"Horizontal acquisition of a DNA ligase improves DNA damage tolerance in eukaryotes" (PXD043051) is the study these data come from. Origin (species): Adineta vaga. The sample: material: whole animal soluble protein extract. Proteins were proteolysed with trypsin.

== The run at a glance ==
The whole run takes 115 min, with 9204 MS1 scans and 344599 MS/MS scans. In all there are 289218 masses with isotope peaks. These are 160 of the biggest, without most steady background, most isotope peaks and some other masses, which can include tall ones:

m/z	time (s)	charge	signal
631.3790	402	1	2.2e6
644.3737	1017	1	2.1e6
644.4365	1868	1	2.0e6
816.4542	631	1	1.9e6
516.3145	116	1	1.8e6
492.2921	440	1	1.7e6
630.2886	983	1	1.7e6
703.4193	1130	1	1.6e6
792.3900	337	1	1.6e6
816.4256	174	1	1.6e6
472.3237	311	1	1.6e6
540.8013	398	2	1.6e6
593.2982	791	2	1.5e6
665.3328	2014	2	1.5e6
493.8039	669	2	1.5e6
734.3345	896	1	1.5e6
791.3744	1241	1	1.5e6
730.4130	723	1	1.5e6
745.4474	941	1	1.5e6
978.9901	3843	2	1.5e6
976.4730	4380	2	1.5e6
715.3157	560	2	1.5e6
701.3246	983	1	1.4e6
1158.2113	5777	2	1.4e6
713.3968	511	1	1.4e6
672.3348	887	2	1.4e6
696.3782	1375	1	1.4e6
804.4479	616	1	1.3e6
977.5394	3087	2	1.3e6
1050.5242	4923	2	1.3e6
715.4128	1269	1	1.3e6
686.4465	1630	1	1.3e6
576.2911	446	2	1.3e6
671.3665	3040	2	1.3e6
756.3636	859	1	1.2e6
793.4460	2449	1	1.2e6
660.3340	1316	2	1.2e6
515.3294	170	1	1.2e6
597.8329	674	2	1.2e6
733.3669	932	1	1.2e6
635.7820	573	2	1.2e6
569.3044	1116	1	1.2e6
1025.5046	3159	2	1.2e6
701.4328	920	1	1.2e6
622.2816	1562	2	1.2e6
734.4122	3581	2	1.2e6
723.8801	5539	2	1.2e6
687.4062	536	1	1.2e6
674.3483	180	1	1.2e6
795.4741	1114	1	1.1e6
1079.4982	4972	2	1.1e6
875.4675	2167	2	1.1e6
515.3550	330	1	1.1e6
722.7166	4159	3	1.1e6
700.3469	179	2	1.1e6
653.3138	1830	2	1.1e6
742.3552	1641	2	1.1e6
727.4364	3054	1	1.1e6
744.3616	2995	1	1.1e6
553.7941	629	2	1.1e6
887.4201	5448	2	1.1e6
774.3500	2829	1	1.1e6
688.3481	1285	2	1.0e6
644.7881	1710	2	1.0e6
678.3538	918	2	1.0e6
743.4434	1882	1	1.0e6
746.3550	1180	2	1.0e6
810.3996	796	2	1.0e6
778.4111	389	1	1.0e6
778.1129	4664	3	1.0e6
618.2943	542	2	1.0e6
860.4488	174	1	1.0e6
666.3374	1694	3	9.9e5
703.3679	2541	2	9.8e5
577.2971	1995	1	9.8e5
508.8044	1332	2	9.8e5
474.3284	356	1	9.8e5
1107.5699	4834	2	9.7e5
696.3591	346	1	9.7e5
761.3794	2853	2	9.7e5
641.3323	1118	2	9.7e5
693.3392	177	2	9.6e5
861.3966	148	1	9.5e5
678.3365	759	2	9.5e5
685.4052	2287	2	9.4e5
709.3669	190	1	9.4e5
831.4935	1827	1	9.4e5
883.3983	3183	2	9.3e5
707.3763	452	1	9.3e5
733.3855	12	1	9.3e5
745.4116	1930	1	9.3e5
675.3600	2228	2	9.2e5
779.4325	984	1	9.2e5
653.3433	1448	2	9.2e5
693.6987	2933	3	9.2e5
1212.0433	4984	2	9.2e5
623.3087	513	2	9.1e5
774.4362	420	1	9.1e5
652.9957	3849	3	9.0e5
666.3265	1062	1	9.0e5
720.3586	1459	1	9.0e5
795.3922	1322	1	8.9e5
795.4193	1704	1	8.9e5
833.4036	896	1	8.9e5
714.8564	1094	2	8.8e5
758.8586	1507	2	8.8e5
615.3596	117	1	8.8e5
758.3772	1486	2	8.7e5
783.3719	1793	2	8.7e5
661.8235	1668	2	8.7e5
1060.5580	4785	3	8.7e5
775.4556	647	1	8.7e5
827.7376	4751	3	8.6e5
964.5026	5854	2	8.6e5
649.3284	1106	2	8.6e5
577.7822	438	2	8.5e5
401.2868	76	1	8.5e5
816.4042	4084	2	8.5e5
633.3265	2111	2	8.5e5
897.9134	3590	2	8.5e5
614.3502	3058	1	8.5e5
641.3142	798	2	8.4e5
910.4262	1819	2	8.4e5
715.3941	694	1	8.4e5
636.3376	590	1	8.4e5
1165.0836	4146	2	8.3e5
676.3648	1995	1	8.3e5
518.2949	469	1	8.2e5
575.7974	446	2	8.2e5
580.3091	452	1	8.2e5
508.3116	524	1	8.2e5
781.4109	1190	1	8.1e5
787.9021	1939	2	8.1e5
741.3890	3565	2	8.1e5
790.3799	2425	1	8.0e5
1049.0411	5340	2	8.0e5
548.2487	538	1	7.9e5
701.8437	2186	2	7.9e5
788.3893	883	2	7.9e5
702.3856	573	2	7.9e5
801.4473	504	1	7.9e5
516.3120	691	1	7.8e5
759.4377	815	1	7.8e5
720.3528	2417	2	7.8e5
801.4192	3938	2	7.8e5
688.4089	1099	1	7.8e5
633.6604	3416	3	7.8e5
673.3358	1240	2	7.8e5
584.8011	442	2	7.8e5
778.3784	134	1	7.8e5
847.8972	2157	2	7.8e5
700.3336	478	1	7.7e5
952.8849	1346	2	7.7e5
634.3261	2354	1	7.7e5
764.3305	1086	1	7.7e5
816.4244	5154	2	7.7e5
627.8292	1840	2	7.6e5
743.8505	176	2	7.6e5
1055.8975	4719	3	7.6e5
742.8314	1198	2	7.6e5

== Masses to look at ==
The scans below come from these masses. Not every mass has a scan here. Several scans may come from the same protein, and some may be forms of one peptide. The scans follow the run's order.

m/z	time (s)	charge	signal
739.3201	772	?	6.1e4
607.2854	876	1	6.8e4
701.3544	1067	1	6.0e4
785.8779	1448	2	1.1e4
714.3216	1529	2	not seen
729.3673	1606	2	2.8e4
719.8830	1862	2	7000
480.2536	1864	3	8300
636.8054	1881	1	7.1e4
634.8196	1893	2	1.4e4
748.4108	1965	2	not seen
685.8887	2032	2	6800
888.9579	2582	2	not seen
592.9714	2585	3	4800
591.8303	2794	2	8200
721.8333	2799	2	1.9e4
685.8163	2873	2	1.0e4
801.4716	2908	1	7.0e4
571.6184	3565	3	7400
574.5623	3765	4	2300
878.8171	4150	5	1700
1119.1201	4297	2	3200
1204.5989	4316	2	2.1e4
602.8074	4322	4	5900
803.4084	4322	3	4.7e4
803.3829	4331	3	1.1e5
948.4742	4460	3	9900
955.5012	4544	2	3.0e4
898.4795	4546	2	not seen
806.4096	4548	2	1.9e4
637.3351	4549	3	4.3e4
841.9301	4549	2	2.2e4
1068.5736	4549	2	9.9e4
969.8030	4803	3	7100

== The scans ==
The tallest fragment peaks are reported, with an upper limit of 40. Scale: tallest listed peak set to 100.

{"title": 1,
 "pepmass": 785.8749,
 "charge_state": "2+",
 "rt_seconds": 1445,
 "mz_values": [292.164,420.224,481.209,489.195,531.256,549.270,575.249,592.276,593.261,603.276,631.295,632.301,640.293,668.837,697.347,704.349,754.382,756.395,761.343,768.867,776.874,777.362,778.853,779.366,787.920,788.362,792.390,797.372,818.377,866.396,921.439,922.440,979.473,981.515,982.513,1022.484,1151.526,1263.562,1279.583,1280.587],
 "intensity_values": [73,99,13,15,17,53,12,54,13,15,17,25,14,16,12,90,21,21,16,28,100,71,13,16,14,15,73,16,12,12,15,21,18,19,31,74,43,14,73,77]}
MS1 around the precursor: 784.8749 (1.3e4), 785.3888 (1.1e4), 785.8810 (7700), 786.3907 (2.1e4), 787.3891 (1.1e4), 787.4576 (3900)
Fragment annotation: {"y5": 592.276, "y7": 792.390, "y8": 921.439, "y9": 1022.484, "y10": 1151.526, "y11": 1279.583, "y11²⁺": 640.293, "y12²⁺": 704.349, "b2": 292.164, "b3": 420.224, "b4": 549.270, "b6": 779.366, "b7": 866.396, "b8": 979.473, "y5-NH3": 575.249, "y11-H2O²⁺": 631.295, "b4-H2O": 531.256, "b5-H2O": 632.301, "b6-H2O": 761.343, "b10-NH3²⁺": 603.276, "precursor-H2O²⁺": 776.874, "precursor-NH3²⁺": 777.362, "y11 13C": 1280.587}
What it could be:
1. YKQETESIENMAK 99%

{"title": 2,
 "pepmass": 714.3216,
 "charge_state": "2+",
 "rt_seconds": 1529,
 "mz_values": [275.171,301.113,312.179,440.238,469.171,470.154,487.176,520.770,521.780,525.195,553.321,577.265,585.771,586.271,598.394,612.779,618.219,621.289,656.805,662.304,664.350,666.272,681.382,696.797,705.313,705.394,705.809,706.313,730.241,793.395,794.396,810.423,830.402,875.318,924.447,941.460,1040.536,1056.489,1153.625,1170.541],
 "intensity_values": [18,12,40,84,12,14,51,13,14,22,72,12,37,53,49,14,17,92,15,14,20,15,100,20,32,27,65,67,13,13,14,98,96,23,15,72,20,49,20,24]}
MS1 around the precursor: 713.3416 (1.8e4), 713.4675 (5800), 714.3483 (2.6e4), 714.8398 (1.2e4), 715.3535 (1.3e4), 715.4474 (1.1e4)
Fragment annotation: {"y2": 312.179, "y3": 440.238, "y4": 553.321, "y5": 681.382, "y6": 810.423, "y7": 941.460, "y8": 1056.489, "y9": 1170.541, "y9²⁺": 585.771, "y10²⁺": 621.289, "y11²⁺": 656.805, "b5": 487.176, "b6": 618.219, "b8": 875.318, "y5-NH3": 664.350, "y6-NH3": 793.395, "y7-NH3": 924.447, "y9-NH3²⁺": 577.265, "y10-NH3²⁺": 612.779, "b5-H2O": 469.171, "b5-NH3": 470.154, "b7-NH3": 730.241, "precursor-H2O²⁺": 705.313, "precursor-NH3²⁺": 705.809, "internal AND": 301.113, "y9²⁺ 13C": 586.271, "precursor-NH3²⁺ 13C": 706.313}
What it could be:
1. DAANDMEQLQHR 99%

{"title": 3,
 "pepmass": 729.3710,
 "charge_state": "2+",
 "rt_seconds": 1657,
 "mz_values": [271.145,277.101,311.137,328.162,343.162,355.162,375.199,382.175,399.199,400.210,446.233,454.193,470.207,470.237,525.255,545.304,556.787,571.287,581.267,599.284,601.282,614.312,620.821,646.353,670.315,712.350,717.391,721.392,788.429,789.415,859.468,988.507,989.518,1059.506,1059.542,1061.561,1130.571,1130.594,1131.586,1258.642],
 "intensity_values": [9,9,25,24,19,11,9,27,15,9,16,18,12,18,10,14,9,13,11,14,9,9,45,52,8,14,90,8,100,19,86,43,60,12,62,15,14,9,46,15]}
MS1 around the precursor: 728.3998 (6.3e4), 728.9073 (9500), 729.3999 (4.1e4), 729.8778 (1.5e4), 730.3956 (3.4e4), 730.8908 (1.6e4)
Fragment annotation: {"y5": 545.304, "y8": 788.429, "y9": 859.468, "y10": 988.507, "y11": 1059.542, "y12": 1130.571, "y13": 1258.642, "b3": 328.162, "b4": 399.199, "b5": 470.237, "b6": 599.284, "b7": 670.315, "y12-H2O²⁺": 556.787, "y13-H2O²⁺": 620.821, "b3-NH3": 311.137, "b4-NH3": 382.175, "b6-H2O": 581.267, "a6": 571.287, "internal AAEA": 343.162}
What it could be:
1. AQQAAEATAAAAAE[Methyl]R[Methyl] 20%
2. AQQAAETAAAAAAE[Methyl]R[Methyl] 20%
3. anything else 60%
Two adjacent residues could be the other way round.

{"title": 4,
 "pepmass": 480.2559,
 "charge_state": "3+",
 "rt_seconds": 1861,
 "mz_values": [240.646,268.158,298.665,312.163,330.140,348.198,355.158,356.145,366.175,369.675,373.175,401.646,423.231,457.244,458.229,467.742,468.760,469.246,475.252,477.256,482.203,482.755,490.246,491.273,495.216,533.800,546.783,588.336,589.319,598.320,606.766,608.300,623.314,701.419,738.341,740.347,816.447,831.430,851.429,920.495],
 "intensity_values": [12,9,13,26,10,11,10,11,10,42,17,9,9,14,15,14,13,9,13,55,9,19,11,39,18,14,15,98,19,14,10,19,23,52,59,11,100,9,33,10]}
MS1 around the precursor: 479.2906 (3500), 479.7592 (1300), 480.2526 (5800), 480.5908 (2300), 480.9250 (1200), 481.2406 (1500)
Fragment annotation: {"y4": 475.252, "y5": 588.336, "y6": 701.419, "y7": 816.447, "y8²⁺": 477.256, "y9²⁺": 533.800, "y10²⁺": 598.320, "b3": 373.175, "b5": 623.314, "b5²⁺": 312.163, "b6": 738.341, "b6²⁺": 369.675, "b7": 851.429, "b8²⁺": 482.755, "b9²⁺": 546.783, "y4-H2O": 457.244, "y4-NH3": 458.229, "y10-H2O²⁺": 589.319, "b3-H2O": 355.158, "b3-NH3": 356.145, "internal LHD": 366.175}
What it could be:
1. DKELHDILQAEK 50%
2. DKELHDIIQAEK 50%
The I/L forms fit the peaks equally well.

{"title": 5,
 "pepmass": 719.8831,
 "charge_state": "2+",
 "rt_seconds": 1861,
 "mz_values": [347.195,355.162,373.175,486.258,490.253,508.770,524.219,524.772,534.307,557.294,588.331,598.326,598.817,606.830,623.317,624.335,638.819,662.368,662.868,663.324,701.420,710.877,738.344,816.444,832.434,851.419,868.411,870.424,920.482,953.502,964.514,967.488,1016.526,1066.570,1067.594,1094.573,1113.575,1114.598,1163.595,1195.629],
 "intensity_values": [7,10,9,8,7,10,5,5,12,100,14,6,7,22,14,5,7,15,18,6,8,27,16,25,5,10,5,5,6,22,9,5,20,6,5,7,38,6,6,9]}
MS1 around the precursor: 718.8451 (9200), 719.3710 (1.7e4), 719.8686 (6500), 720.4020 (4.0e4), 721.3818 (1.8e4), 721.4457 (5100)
Fragment annotation: {"y3": 347.195, "y5": 588.331, "y6": 701.420, "y7": 816.444, "y8": 953.502, "y9": 1066.570, "y10": 1195.629, "y10²⁺": 598.326, "y11²⁺": 662.368, "b3": 373.175, "b4": 486.258, "b5": 623.317, "b6": 738.344, "b7": 851.419, "b8": 964.514, "b10": 1163.595, "b3-H2O": 355.162, "precursor-H2O²⁺": 710.877, "y11²⁺ 13C": 662.868}
What it could be:
1. DKELHDILQAEK 50%
2. DKELHDIIQAEK 50%
The I/L forms fit the peaks equally well.

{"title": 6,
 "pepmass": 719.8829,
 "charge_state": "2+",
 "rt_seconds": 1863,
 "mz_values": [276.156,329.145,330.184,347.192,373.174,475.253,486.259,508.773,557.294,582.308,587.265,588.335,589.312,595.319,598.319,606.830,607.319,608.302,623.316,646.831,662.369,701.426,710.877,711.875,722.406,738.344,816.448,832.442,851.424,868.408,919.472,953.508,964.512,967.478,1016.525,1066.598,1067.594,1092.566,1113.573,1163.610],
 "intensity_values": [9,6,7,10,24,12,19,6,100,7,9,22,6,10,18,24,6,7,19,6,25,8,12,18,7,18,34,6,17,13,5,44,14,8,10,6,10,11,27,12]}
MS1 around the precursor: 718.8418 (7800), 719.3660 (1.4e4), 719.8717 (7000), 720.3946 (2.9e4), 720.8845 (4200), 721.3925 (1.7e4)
Fragment annotation: {"y2": 276.156, "y3": 347.192, "y4": 475.253, "y5": 588.335, "y6": 701.426, "y7": 816.448, "y8": 953.508, "y9": 1066.598, "y10²⁺": 598.319, "y11²⁺": 662.369, "b3": 373.174, "b4": 486.259, "b5": 623.316, "b6": 738.344, "b7": 851.424, "b8": 964.512, "b9": 1092.566, "b10": 1163.610, "b10²⁺": 582.308, "b11²⁺": 646.831, "y10-H2O²⁺": 589.312, "a5": 595.319, "precursor-H2O²⁺": 710.877, "internal QAE": 329.145}
What it could be:
1. DKELHDILQAEK 50%
2. DKELHDIIQAEK 50%
The I/L forms fit the peaks equally well.

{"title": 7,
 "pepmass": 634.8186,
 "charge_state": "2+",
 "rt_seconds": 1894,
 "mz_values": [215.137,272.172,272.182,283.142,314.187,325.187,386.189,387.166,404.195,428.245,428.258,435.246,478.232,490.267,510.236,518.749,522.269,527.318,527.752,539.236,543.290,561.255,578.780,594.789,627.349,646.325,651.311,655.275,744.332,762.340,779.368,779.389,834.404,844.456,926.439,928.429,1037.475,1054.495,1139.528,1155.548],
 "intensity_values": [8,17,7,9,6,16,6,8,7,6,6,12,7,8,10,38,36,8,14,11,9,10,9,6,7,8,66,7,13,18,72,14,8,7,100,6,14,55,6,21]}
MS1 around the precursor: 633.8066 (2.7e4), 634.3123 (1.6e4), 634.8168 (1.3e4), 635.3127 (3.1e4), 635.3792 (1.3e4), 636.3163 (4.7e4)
Fragment annotation: {"y2": 272.172, "y4": 522.269, "y5": 651.311, "y6": 779.368, "y7": 926.439, "y8": 1054.495, "y8²⁺": 527.752, "y9": 1155.548, "b2": 215.137, "b4": 490.267, "b7": 834.404, "y6-NH3": 762.340, "y8-NH3": 1037.475, "y8-H2O²⁺": 518.749, "b3-H2O": 325.187, "internal QFQ": 404.195}
What it could be:
1. ITQFQESYPR 99%

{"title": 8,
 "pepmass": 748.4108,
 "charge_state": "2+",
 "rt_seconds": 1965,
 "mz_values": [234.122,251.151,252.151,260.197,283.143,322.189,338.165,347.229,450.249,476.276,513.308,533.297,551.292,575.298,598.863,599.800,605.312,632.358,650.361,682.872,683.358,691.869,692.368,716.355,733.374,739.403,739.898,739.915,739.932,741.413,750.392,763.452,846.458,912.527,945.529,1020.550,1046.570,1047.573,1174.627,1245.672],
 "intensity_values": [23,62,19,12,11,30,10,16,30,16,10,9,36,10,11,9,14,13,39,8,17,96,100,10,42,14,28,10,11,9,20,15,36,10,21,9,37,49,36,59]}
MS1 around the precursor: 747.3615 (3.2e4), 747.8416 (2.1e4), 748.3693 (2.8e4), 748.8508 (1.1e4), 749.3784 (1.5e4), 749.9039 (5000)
Fragment annotation: {"y2": 260.197, "y3": 347.229, "y4": 476.276, "y5": 605.312, "y6": 733.374, "y7": 846.458, "y8": 945.529, "y9": 1046.570, "y10": 1174.627, "y11": 1245.672, "y12²⁺": 691.869, "b2": 251.151, "b3": 322.189, "b4": 450.249, "b5": 551.292, "b6": 650.361, "b7": 763.452, "b9": 1020.550, "b10²⁺": 575.298, "y6-NH3": 716.355, "y12-H2O²⁺": 682.872, "y12-NH3²⁺": 683.358, "b6-H2O": 632.358, "precursor-H2O²⁺": 739.403, "precursor-NH3²⁺": 739.898, "y12²⁺ 13C": 692.368}
What it could be:
1. LHAQTVLQEESLK 99%

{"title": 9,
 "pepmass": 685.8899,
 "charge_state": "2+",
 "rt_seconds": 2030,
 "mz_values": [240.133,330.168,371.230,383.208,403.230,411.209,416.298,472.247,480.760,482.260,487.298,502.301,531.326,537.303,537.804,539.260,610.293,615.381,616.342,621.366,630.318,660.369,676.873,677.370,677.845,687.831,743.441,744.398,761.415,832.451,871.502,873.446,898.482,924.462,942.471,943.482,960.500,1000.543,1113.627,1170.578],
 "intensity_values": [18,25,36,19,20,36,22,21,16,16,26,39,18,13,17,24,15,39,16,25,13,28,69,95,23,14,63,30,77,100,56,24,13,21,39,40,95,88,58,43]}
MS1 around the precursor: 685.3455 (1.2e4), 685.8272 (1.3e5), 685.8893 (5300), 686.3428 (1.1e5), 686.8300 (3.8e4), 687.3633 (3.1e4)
Fragment annotation: {"y3": 403.230, "y4": 502.301, "y5": 615.381, "y6": 743.441, "y7": 871.502, "y8": 1000.543, "y9": 1113.627, "y10²⁺": 621.366, "b3": 371.230, "b2-H2O": 240.133, "b4-H2O": 482.260, "precursor-NH3²⁺": 677.370}
What it could be:
1. EKIEQQLVLDR 99%

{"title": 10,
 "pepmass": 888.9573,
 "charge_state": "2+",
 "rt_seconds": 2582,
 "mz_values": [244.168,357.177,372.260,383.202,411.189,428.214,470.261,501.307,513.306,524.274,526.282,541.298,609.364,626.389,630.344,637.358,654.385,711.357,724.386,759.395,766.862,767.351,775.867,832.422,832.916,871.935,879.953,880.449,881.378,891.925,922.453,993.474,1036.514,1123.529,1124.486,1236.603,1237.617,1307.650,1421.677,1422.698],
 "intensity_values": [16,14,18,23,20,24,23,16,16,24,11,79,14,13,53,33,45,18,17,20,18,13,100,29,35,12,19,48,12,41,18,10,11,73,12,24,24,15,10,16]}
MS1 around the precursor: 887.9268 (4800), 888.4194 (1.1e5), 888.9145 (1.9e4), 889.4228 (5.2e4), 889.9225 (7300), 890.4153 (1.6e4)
Fragment annotation: {"y2": 244.168, "y3": 372.260, "y4": 501.307, "y5": 630.344, "y6": 759.395, "y7": 922.453, "y8": 1036.514, "y9": 1123.529, "y10": 1236.603, "y11": 1307.650, "y12": 1421.677, "y12²⁺": 711.357, "y13²⁺": 775.867, "y14²⁺": 832.422, "b4": 470.261, "b5": 541.298, "b6": 654.385, "y13-H2O²⁺": 766.862, "y13-NH3²⁺": 767.351, "b5-NH3": 524.274, "b6-NH3": 637.358, "b7-NH3": 724.386, "a5": 513.306, "a6": 626.389, "precursor-H2O²⁺": 879.953, "precursor-NH3²⁺": 880.449, "internal LEN": 357.177, "internal LENA": 428.214, "y14²⁺ 13C": 832.916}
What it could be:
1. LLENALSNYQ[Deamidated]EEKPK 99%

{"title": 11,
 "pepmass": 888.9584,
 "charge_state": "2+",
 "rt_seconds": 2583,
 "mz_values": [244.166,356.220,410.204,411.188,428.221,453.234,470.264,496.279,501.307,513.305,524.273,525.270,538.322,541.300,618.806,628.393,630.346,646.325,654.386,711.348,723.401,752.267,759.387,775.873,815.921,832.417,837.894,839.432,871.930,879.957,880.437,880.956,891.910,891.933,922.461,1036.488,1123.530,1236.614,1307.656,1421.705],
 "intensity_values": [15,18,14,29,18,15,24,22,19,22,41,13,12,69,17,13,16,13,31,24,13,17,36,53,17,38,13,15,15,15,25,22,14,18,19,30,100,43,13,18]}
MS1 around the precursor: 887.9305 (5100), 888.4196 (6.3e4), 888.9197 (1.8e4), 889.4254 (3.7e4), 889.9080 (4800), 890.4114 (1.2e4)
Same precursor as scan 10 and at about the same time. Recurring here: scan 10's y7, y9, y10, y11, y12, y12²⁺, y13²⁺ and y14²⁺.
Fragment annotation: {"y2": 244.166, "y4": 501.307, "y5": 630.346, "y6": 759.387, "y7": 922.461, "y8": 1036.488, "y9": 1123.530, "y10": 1236.614, "y10²⁺": 618.806, "y11": 1307.656, "y12": 1421.705, "y12²⁺": 711.348, "y13²⁺": 775.873, "y14²⁺": 832.417, "b3": 356.220, "b4": 470.264, "b5": 541.300, "b6": 654.386, "b4-NH3": 453.234, "b5-NH3": 524.273, "b7-H2O": 723.401, "a5": 513.305, "precursor-H2O²⁺": 879.957, "precursor-NH3²⁺": 880.437}
What it could be:
1. LLENALSNYQ[Deamidated]EEKPK 99%

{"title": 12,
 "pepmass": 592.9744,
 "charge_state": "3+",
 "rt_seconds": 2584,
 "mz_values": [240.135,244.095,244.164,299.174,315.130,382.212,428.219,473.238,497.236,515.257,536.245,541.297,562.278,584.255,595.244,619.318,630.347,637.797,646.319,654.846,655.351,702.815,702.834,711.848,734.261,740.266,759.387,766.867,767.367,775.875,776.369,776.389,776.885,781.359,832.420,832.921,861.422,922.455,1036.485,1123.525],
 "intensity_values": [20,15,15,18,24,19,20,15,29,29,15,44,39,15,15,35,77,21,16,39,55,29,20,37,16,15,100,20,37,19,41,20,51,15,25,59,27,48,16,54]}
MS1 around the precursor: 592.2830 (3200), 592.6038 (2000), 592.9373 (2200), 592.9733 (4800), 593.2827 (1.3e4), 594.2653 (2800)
Same neutral mass as scan 11, at another charge and at about the same time. Recurring here: that scan's y2, y5, y6, y7, y8, y9, y13²⁺ and y14²⁺.
Fragment annotation: {"y2": 244.164, "y5": 630.347, "y6": 759.387, "y7": 922.455, "y8": 1036.485, "y9": 1123.525, "y13²⁺": 775.875, "y14²⁺": 832.420, "b5": 541.297, "b13²⁺": 767.367, "y12-NH3²⁺": 702.834, "y13-H2O²⁺": 766.867, "internal ENA": 315.130}
What it could be:
1. LLENALSNYQ[Deamidated]EEKPK 99%

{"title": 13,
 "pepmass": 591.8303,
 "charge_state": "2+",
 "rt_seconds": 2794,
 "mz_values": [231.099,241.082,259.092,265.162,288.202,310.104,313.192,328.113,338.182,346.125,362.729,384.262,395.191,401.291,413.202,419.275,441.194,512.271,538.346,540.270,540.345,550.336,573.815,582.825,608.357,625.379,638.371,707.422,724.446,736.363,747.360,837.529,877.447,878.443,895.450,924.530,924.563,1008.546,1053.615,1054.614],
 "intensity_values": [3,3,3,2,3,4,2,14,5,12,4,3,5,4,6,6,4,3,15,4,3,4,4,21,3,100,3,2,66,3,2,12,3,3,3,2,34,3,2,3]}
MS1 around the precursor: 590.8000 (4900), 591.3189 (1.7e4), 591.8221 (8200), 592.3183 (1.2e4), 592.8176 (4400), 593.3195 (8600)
Fragment annotation: {"y2": 288.202, "y3": 401.291, "y4": 538.346, "y5": 625.379, "y5²⁺": 313.192, "y6": 724.446, "y6²⁺": 362.729, "y7": 837.529, "y7²⁺": 419.275, "y8": 924.563, "y9": 1053.615, "b2": 259.092, "b3": 346.125, "b8": 895.450, "b9": 1008.546, "y3-NH3": 384.262, "y5-NH3": 608.357, "y6-NH3": 707.422, "b2-H2O": 241.082, "b3-H2O": 328.113, "b4-H2O": 441.194, "b5-H2O": 540.270, "b8-H2O": 877.447, "a2": 231.099, "precursor-H2O²⁺": 582.825, "internal SHL": 338.182, "b8-H2O 13C": 878.443}
What it could be:
1. EESLVSHLLR 99%

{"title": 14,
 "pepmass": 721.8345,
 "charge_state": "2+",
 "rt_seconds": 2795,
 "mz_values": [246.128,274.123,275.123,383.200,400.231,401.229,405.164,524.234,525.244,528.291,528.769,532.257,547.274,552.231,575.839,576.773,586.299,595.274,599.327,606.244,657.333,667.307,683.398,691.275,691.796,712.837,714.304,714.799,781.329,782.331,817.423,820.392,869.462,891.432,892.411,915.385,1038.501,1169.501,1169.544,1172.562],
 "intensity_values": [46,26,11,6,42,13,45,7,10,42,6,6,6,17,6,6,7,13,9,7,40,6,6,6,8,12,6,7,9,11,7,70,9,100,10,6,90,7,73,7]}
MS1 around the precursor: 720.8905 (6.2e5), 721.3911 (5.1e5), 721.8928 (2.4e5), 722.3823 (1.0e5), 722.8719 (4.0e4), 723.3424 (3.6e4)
Fragment annotation: {"y3": 400.231, "y4": 528.291, "y5": 657.333, "y6": 820.392, "y7": 891.432, "y8": 1038.501, "y9": 1169.544, "b2": 274.123, "b3": 405.164, "b4": 552.231, "b7": 915.385, "y3-NH3": 383.200, "a2": 246.128, "a4": 524.234, "precursor-H2O²⁺": 712.837}
What it could be:
1. C[Carbamidomethyl]IMFAYEQPQR 99%

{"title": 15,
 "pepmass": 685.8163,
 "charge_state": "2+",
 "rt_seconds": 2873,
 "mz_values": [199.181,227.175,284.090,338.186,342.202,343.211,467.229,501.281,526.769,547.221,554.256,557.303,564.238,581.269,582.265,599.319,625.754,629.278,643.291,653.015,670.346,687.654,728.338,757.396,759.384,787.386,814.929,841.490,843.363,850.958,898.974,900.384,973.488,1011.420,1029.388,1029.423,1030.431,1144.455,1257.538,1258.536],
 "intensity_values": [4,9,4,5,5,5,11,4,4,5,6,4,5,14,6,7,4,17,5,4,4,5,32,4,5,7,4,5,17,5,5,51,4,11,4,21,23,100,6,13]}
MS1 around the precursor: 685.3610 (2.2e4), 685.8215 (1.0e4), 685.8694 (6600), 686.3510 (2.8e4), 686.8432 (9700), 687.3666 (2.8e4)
Fragment annotation: {"y2": 338.186, "y3": 467.229, "y4": 581.269, "y5": 728.338, "y6": 843.363, "y7": 900.384, "y8": 1029.423, "y9": 1144.455, "y10": 1257.538, "y10²⁺": 629.278, "b2": 227.175, "b3": 342.202, "b6": 643.291, "y4-NH3": 564.238, "y8-H2O": 1011.420, "a2": 199.181, "y8 13C": 1030.431}
What it could be:
1. ILDEGDFNEYR 99%

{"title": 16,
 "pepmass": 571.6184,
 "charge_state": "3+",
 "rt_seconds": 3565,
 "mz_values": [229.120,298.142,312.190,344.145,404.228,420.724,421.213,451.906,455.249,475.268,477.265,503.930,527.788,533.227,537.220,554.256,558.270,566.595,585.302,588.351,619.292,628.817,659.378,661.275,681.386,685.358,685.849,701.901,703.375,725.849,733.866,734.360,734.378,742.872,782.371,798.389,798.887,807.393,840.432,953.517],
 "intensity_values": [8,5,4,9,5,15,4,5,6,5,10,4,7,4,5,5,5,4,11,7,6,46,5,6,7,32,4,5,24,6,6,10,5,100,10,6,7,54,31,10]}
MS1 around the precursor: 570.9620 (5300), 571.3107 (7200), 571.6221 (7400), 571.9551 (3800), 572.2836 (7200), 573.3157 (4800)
Fragment annotation: {"y3": 404.228, "y4": 475.268, "y5": 588.351, "y6": 703.375, "y7": 840.432, "y7²⁺": 420.724, "y8": 953.517, "y8²⁺": 477.265, "y9²⁺": 527.788, "y10²⁺": 585.302, "y11²⁺": 628.817, "y12²⁺": 685.358, "y13²⁺": 742.872, "y14²⁺": 807.393, "b2": 229.120, "b3": 344.145, "y13-H2O²⁺": 733.866, "y13-NH3²⁺": 734.360, "y14-H2O²⁺": 798.389, "y14-NH3²⁺": 798.887, "b10-H2O²⁺": 554.256}
What it could be:
1. VEDLSDTLHDIATQR 99%

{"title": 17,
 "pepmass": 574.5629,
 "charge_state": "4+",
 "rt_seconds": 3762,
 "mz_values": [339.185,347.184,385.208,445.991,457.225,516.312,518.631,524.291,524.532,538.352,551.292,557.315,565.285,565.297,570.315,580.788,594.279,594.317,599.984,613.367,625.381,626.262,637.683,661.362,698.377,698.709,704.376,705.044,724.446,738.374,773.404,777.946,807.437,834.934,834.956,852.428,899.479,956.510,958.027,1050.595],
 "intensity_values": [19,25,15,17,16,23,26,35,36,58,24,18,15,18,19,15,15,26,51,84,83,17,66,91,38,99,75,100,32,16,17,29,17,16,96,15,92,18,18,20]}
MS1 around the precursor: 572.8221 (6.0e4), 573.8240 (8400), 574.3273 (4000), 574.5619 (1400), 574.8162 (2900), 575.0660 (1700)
Against scan 13, the neutral mass is about 1112.58 Da heavier. Recurring here: that scan's y4, y5 and y6.
Fragment annotation: {"y4": 538.352, "y5": 625.381, "y6": 724.446, "y13³⁺": 518.631, "y14²⁺": 834.956, "y15²⁺": 899.479, "y15³⁺": 599.984, "y16³⁺": 637.683, "y17³⁺": 661.362, "y18³⁺": 704.376, "b4": 385.208}
What it could be:
1. ALEAIEDSKREESLVSHLLR 90%

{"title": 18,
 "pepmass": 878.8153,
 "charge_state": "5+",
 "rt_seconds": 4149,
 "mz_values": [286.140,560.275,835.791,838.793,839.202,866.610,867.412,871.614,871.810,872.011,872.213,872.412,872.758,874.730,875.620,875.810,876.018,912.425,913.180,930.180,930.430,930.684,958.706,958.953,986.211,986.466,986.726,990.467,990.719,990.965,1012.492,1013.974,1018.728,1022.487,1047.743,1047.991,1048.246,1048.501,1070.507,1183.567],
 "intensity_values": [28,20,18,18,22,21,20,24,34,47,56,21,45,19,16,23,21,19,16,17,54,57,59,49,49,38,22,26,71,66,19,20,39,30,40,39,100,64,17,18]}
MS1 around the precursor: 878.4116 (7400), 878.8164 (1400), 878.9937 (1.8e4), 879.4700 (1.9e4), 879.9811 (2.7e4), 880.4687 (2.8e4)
Fragment annotation: no ion series assigned
What it could be: unknown

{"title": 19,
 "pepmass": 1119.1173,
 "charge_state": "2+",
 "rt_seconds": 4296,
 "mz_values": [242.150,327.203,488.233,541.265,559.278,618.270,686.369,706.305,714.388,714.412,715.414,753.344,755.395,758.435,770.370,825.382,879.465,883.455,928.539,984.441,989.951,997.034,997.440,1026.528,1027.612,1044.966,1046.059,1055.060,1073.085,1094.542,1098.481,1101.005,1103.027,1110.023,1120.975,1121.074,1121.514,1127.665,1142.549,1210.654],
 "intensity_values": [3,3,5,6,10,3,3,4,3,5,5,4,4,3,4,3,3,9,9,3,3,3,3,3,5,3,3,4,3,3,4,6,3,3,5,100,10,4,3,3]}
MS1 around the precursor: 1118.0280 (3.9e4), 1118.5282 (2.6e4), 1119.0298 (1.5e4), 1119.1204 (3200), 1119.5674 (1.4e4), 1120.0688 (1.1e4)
Fragment annotation: {"y6": 714.412, "y8": 928.539, "y9": 1027.612, "y19²⁺": 1055.060, "b4": 488.233, "b5": 559.278, "b7": 755.395, "b11": 1210.654, "b19²⁺": 1046.059, "b5-H2O": 541.265, "b10-NH3": 1094.542, "internal QVV": 327.203}
What it could be:
1. KTEEAPVEQVVVLTPEQ[Deamidated]LVK 65%
2. anything else 35%

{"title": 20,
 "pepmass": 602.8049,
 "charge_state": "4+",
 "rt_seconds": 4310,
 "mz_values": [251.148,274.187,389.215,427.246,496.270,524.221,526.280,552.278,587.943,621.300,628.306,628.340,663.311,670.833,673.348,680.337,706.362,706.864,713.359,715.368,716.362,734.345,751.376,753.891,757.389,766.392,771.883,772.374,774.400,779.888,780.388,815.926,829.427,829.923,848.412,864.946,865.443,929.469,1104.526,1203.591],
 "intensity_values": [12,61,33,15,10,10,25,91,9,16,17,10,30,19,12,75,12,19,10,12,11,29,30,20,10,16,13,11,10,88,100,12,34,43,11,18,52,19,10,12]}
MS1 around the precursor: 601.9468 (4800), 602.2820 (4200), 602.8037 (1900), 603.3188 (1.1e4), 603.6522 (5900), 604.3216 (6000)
Fragment annotation: {"y2": 274.187, "y3": 389.215, "y4": 552.278, "y5": 680.337, "y6": 751.376, "b5": 526.280, "b6": 673.348, "b7": 774.400, "b12²⁺": 715.368, "b13²⁺": 779.888, "b14²⁺": 829.427, "b15²⁺": 864.946, "y5-NH3": 663.311, "y6-NH3": 734.345, "b12-H2O²⁺": 706.362, "b12-H2O²⁺ 13C": 706.864, "b13²⁺ 13C": 780.388, "b14²⁺ 13C": 829.923}
What it could be:
1. FAVHAFTEQIREEVAQYDVR 99%

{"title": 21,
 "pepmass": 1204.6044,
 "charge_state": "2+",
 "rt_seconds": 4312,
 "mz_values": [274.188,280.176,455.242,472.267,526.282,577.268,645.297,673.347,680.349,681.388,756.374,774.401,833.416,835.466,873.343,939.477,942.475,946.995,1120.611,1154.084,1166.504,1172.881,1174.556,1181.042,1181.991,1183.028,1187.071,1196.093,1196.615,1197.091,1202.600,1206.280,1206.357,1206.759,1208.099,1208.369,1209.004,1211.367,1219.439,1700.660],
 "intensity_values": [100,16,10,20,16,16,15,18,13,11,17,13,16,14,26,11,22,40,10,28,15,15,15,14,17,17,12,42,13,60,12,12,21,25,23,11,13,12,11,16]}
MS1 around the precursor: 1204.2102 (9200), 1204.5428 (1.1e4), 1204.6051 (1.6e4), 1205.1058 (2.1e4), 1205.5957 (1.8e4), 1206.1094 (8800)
The same neutral mass as scan 20, in a different charge state and at about the same time. Recurring here: scan 20's b5, b6, b7, y2 and y5.
Fragment annotation: {"y2": 274.188, "y5": 680.349, "b4": 455.242, "b5": 526.282, "b6": 673.347, "b7": 774.401, "y7-NH3": 833.416, "b7-H2O": 756.374, "precursor-NH3²⁺": 1196.093}
What it could be:
1. FAVHAFTEQIREEVAQYDVR 90%

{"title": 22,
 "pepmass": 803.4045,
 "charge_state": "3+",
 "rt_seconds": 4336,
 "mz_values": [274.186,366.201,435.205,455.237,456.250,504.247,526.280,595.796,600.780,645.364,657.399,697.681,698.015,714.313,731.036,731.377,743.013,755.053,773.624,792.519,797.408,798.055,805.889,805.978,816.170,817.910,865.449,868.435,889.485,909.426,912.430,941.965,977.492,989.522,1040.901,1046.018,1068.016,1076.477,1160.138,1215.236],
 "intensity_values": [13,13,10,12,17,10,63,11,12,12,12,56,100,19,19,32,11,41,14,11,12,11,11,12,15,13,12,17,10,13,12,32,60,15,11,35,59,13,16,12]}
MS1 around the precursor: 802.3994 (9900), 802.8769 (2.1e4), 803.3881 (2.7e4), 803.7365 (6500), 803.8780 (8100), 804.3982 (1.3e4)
Same neutral mass as scan 21, at another charge and at about the same time. Shared peaks include scan 21's b4, b5 and y2.
Fragment annotation: {"y2": 274.186, "y13²⁺": 817.910, "y14²⁺": 868.435, "y15²⁺": 941.965, "y16²⁺": 977.492, "y17²⁺": 1046.018, "y17³⁺": 697.681, "b4": 455.237, "b5": 526.280, "b18²⁺": 1068.016, "precursor-H2O³⁺": 797.408, "y17³⁺ 13C": 698.015}
What it could be:
1. FAVHAFTEQIREEVAQYDVR 90%

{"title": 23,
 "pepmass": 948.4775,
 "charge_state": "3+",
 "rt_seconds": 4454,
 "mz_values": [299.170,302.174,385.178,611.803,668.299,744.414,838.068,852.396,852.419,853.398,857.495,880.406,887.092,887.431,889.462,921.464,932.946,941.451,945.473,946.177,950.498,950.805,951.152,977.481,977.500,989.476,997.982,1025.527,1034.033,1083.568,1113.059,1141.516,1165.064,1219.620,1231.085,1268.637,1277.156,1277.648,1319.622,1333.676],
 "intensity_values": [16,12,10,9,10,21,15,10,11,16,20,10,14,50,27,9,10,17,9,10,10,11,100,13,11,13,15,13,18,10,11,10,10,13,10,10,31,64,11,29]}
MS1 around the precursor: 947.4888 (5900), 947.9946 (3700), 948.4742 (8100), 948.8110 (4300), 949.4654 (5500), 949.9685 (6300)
Fragment annotation: no ion series assigned
What it could be: no peptide assigned

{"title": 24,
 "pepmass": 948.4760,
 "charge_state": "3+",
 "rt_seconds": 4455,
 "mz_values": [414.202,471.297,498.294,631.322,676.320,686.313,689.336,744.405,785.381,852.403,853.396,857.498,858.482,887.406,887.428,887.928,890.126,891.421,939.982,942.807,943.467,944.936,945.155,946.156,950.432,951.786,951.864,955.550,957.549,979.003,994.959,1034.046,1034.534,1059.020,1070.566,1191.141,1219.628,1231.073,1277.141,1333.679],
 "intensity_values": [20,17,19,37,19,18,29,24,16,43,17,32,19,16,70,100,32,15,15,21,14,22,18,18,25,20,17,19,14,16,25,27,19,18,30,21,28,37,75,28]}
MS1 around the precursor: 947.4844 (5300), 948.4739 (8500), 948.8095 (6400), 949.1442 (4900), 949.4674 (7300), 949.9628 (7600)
Fragment annotation: no ion series assigned
What it could be: no reliable match

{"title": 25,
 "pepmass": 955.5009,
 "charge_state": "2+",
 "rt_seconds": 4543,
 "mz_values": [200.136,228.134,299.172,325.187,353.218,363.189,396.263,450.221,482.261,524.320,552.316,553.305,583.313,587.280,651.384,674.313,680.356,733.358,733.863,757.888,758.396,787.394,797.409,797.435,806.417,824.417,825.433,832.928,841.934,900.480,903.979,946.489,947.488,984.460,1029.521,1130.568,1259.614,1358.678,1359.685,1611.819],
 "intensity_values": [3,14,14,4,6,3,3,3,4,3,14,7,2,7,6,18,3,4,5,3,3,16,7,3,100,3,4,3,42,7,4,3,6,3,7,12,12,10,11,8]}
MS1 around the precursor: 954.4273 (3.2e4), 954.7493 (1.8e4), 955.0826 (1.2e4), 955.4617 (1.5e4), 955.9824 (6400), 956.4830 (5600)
Fragment annotation: {"y3": 363.189, "y4": 450.221, "y5": 587.280, "y6": 674.313, "y7": 787.394, "y8": 900.480, "y9": 1029.521, "y10": 1130.568, "y11": 1259.614, "y12": 1358.678, "y14²⁺": 757.888, "y15": 1611.819, "y15²⁺": 806.417, "y16²⁺": 841.934, "b2": 228.134, "b3": 299.172, "b6": 552.316, "b7": 651.384, "y15-H2O²⁺": 797.409, "y16-H2O²⁺": 832.928, "a2": 200.136, "a6": 524.320, "precursor-H2O²⁺": 946.489, "internal APGV": 325.187, "internal PGVV": 353.218, "internal PGVVE": 482.261, "internal PGVVET": 583.313, "y14²⁺ 13C": 758.396, "y12 13C": 1359.685}
What it could be:
1. NIAPGVVETELLSHSTDK 99%

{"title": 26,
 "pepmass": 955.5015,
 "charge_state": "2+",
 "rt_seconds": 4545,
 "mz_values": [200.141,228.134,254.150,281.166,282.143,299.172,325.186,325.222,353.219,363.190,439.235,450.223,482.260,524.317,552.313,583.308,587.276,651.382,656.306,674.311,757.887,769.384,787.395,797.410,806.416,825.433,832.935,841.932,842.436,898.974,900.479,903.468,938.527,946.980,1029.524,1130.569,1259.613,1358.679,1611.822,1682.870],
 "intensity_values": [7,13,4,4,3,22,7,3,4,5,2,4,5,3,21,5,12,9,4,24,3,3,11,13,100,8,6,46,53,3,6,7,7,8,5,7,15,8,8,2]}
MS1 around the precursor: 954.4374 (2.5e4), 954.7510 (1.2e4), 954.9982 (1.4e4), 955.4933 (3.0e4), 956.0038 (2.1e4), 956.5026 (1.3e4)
Same precursor as scan 25 and at about the same time. The peaks in common include scan 25's y9, y10, y11, y12, y14²⁺, y15, y15²⁺ and y16²⁺.
Fragment annotation: {"y3": 363.190, "y4": 450.223, "y5": 587.276, "y6": 674.311, "y7": 787.395, "y8": 900.479, "y9": 1029.524, "y10": 1130.569, "y11": 1259.613, "y12": 1358.679, "y14²⁺": 757.887, "y15": 1611.822, "y15²⁺": 806.416, "y16": 1682.870, "y16²⁺": 841.932, "b2": 228.134, "b3": 299.172, "b6": 552.313, "b7": 651.382, "y6-H2O": 656.306, "y7-H2O": 769.384, "y15-H2O²⁺": 797.410, "y16-H2O²⁺": 832.935, "b3-NH3": 282.143, "a2": 200.141, "a6": 524.317, "precursor-NH3²⁺": 946.980, "internal PGV": 254.150, "internal APGV": 325.186, "internal PGVV": 353.219, "internal PGVVE": 482.260, "internal PGVVET": 583.308, "y16²⁺ 13C": 842.436}
What it could be:
1. NIAPGVVETELLSHSTDK 99%

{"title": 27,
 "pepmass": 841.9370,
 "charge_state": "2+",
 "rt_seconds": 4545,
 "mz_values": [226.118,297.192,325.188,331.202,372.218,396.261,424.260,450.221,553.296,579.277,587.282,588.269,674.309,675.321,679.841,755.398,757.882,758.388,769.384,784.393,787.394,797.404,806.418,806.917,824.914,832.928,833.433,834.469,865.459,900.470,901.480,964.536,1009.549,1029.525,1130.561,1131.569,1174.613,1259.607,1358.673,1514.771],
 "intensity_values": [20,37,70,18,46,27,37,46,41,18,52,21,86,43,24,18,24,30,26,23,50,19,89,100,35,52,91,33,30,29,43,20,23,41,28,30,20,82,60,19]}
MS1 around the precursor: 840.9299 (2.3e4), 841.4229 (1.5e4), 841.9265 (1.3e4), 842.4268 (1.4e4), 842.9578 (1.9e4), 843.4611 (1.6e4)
Compared with scan 25, this peptide measures about 227.13 Da lighter. Shared peaks include that scan's y7, y8, y9, y10, y11, y12, y14²⁺ and y15²⁺. Shifted by that mass: scan 25's b6 to 325.188 (b4 here), b7 to 424.260 (b5 here).
Fragment annotation: {"y4": 450.221, "y5": 587.282, "y6": 674.309, "y7": 787.394, "y8": 900.470, "y9": 1029.525, "y10": 1130.561, "y11": 1259.607, "y12": 1358.673, "y12²⁺": 679.841, "y14": 1514.771, "y14²⁺": 757.882, "y15²⁺": 806.418, "b3": 226.118, "b4": 325.188, "b5": 424.260, "b6": 553.296, "b10": 1009.549, "y7-H2O": 769.384, "y15-H2O²⁺": 797.404, "a4": 297.192, "a5": 396.261, "precursor-H2O²⁺": 832.928, "precursor-NH3²⁺": 833.433, "y14²⁺ 13C": 758.388, "y15²⁺ 13C": 806.917, "y10 13C": 1131.569}
What it could be:
1. APGVVETELLSHSTDK 99%

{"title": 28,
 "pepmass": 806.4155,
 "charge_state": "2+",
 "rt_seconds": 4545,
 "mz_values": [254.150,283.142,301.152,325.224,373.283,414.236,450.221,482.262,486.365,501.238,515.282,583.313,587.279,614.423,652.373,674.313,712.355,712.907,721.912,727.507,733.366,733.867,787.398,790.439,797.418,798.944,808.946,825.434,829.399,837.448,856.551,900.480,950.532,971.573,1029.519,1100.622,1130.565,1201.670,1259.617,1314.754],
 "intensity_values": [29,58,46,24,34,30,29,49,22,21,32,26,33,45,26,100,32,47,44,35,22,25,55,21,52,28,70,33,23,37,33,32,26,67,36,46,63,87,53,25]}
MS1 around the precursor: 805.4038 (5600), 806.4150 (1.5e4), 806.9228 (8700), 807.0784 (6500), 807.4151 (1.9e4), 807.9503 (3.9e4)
Relative to scan 27, this peptide measures about 71.04 Da lighter. The two peak together, so the shorter may have broken off the longer in the ion source. Shared peaks include scan 27's y4, y5, y6, y7, y8, y9, y10 and y11. Moved by the same mass: scan 27's b4 to 254.150 (b3 here), b6 to 482.262 (b5 here).
Fragment annotation: {"y4": 450.221, "y5": 587.279, "y6": 674.313, "y7": 787.398, "y8": 900.480, "y9": 1029.519, "y10": 1130.565, "y11": 1259.617, "b3": 254.150, "b5": 482.262, "b6": 583.313, "b7": 712.355, "b8": 825.434, "b14²⁺": 733.366, "precursor-H2O²⁺": 797.418, "b14²⁺ 13C": 733.867}
What it could be:
1. PGVVETELLSHSTDK 99%

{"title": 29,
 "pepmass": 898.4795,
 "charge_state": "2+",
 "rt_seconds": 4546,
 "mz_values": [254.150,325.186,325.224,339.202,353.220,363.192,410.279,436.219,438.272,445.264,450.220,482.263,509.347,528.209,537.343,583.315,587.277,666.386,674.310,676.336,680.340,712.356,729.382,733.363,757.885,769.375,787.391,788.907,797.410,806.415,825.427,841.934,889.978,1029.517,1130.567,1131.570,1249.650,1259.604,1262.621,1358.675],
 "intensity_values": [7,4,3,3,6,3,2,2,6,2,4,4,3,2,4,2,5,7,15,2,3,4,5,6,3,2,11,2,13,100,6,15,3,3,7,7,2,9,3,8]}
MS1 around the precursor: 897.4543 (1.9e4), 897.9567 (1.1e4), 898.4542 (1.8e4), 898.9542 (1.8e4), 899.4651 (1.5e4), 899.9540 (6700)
Compared with scan 27, the neutral mass is about 113.09 Da heavier. Shared peaks include that scan's y6, y7, y9, y10, y11, y12, y14²⁺ and y15²⁺. Shifted by that mass: that scan's b3 to 339.202 (b4 here), b4 to 438.272 (b5 here), b5 to 537.343 (b6 here), b6 to 666.386 (b7 here).
Fragment annotation: {"y3": 363.192, "y4": 450.220, "y5": 587.277, "y6": 674.310, "y7": 787.391, "y9": 1029.517, "y10": 1130.567, "y11": 1259.604, "y12": 1358.675, "y13²⁺": 729.382, "y14²⁺": 757.885, "y15²⁺": 806.415, "y16²⁺": 841.934, "b4": 339.202, "b5": 438.272, "b6": 537.343, "b7": 666.386, "b16²⁺": 825.427, "y7-H2O": 769.375, "y15-H2O²⁺": 797.410, "a6": 509.347, "precursor-NH3²⁺": 889.978, "internal PGV": 254.150, "internal APGV": 325.186, "internal PGVV": 353.220, "internal PGVVE": 482.263, "y10 13C": 1131.570}
What it could be:
1. IAPGVVETELLSHSTDK 99%

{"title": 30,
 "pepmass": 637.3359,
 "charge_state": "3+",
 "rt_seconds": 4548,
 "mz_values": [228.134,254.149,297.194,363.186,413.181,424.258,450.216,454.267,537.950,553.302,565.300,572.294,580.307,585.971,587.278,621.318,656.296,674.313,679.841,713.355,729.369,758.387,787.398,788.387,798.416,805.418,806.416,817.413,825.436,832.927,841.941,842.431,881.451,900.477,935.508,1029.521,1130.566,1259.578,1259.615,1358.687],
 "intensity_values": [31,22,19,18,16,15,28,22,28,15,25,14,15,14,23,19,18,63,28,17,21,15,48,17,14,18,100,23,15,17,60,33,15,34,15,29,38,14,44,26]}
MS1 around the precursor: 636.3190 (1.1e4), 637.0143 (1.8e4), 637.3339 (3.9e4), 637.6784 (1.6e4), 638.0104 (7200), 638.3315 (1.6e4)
Same neutral mass as scan 25, at another charge and at about the same time. Recurring here: scan 25's y7, y8, y9, y10, y11, y12, y15²⁺ and y16²⁺.
Fragment annotation: {"y3": 363.186, "y4": 450.216, "y5": 587.278, "y6": 674.313, "y7": 787.398, "y8": 900.477, "y9": 1029.521, "y10": 1130.566, "y11": 1259.615, "y12": 1358.687, "y12²⁺": 679.841, "y13²⁺": 729.369, "y15²⁺": 806.416, "y16²⁺": 841.941, "b2": 228.134, "y6-H2O": 656.296, "y16-H2O²⁺": 832.927, "internal PGV": 254.149}
What it could be:
1. NIAPGVVETELLSHSTDK 99%

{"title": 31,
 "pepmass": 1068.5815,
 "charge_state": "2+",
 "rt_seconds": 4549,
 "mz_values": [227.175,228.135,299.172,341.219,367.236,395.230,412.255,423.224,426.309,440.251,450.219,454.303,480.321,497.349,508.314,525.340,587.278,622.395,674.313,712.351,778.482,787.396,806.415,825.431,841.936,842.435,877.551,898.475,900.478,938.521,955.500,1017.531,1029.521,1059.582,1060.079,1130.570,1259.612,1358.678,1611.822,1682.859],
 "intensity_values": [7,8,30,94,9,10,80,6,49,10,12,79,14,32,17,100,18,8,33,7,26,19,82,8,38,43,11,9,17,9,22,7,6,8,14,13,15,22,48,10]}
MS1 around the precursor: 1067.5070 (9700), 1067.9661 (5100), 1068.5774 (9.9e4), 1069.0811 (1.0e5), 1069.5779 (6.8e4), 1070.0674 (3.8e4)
Fragment annotation: no ion series assigned
What it could be: unassigned

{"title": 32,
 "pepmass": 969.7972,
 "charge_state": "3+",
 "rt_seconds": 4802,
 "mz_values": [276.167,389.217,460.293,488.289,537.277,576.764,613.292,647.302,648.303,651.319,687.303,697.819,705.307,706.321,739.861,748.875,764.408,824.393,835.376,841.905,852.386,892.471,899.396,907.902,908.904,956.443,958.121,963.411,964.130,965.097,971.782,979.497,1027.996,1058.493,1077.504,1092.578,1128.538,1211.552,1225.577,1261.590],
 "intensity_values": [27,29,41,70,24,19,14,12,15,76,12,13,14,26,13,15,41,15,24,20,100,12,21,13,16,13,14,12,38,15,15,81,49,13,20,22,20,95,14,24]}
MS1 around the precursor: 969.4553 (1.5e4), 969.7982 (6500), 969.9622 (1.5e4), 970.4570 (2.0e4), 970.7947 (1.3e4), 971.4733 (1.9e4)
Fragment annotation: {"y2": 276.167, "y4": 537.277, "y5": 651.319, "y6": 764.408, "y7": 892.471, "y8": 979.497, "y9": 1092.578, "y15²⁺": 841.905, "y18²⁺": 1027.996}
What it could be:
1. YGLQEDFPQFSTSNNSISQLNNFTR 90%

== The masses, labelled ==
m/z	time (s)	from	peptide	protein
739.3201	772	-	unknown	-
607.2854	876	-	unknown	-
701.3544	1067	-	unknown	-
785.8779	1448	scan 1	YKQETESIENMAK	Calponin-homology (CH) domain-containing protein (A0A815TI61)
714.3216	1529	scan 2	DAANDMEQLQHR	Calponin-homology (CH) domain-containing protein (A0A815TI61)
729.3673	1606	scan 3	AQQAAEATAAAAAE[Methyl]R[Methyl] (only a guess)	-
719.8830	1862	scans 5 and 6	DKELHDILQAEK (I or L uncertain)	Calponin-homology (CH) domain-containing protein (A0A815TI61)
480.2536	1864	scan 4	DKELHDILQAEK (I or L uncertain)	Calponin-homology (CH) domain-containing protein (A0A815TI61)
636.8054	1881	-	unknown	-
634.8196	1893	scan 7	ITQFQESYPR	Calponin-homology (CH) domain-containing protein (A0A815TI61)
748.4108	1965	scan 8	LHAQTVLQEESLK	Calponin-homology (CH) domain-containing protein (A0A815TI61)
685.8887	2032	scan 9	EKIEQQLVLDR	Calponin-homology (CH) domain-containing protein (A0A815TI61)
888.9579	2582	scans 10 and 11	LLENALSNYQ[Deamidated]EEKPK	Calponin-homology (CH) domain-containing protein (A0A815TI61)
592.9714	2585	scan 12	LLENALSNYQ[Deamidated]EEKPK	Calponin-homology (CH) domain-containing protein (A0A815TI61)
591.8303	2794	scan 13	EESLVSHLLR	Calponin-homology (CH) domain-containing protein (A0A815TI61)
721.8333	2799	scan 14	C[Carbamidomethyl]IMFAYEQPQR	Oxidoreductase (A0A813UMC7)
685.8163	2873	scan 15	ILDEGDFNEYR	Calponin-homology (CH) domain-containing protein (A0A815TI61)
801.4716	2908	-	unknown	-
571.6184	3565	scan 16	VEDLSDTLHDIATQR	Calponin-homology (CH) domain-containing protein (A0A815TI61)
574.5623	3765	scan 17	ALEAIEDSKREESLVSHLLR	Calponin-homology (CH) domain-containing protein (A0A815TI61)
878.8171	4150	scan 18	unknown	-
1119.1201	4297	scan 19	KTEEAPVEQVVVLTPEQ[Deamidated]LVK (uncertain)	Calponin-homology (CH) domain-containing protein (A0A815TI61), if the peptide is right
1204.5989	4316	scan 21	FAVHAFTEQIREEVAQYDVR	Oxidoreductase (A0A813UMC7)
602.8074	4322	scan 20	FAVHAFTEQIREEVAQYDVR	Oxidoreductase (A0A813UMC7)
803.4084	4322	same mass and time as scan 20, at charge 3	FAVHAFTEQIREEVAQYDVR	Oxidoreductase (A0A813UMC7)
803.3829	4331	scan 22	FAVHAFTEQIREEVAQYDVR	Oxidoreductase (A0A813UMC7)
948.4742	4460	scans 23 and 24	unknown	-
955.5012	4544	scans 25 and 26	NIAPGVVETELLSHSTDK	Oxidoreductase (A0A813UMC7)
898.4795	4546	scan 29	IAPGVVETELLSHSTDK	Oxidoreductase (A0A813UMC7)
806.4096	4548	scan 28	PGVVETELLSHSTDK	Oxidoreductase (A0A813UMC7)
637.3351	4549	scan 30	NIAPGVVETELLSHSTDK	Oxidoreductase (A0A813UMC7)
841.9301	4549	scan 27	APGVVETELLSHSTDK	Oxidoreductase (A0A813UMC7)
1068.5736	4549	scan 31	unknown	-
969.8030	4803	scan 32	YGLQEDFPQFSTSNNSISQLNNFTR	a variant or close relative of Calponin-homology (CH) domain-containing protein (A0A815TI61)

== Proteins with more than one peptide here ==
- Scans 1, 2, 4, 5, 6, 7, 8, 9, 10, 11, 12, 13, 15, 16, 17 and 32: 12 peptides of Calponin-homology (CH) domain-containing protein (XAT740_LOCUS39834, A0A815TI61, Adineta ricciae) or of its close relatives. Scan 19 may belong here too.
- Scans 14, 20, 21, 22, 25, 26, 27, 28, 29 and 30: 6 peptides of Oxidoreductase (EDS130_LOCUS6076, A0A813UMC7, Adineta ricciae). These scans cover residues 156-175, 178-195 and 220-230 of its 245 residues.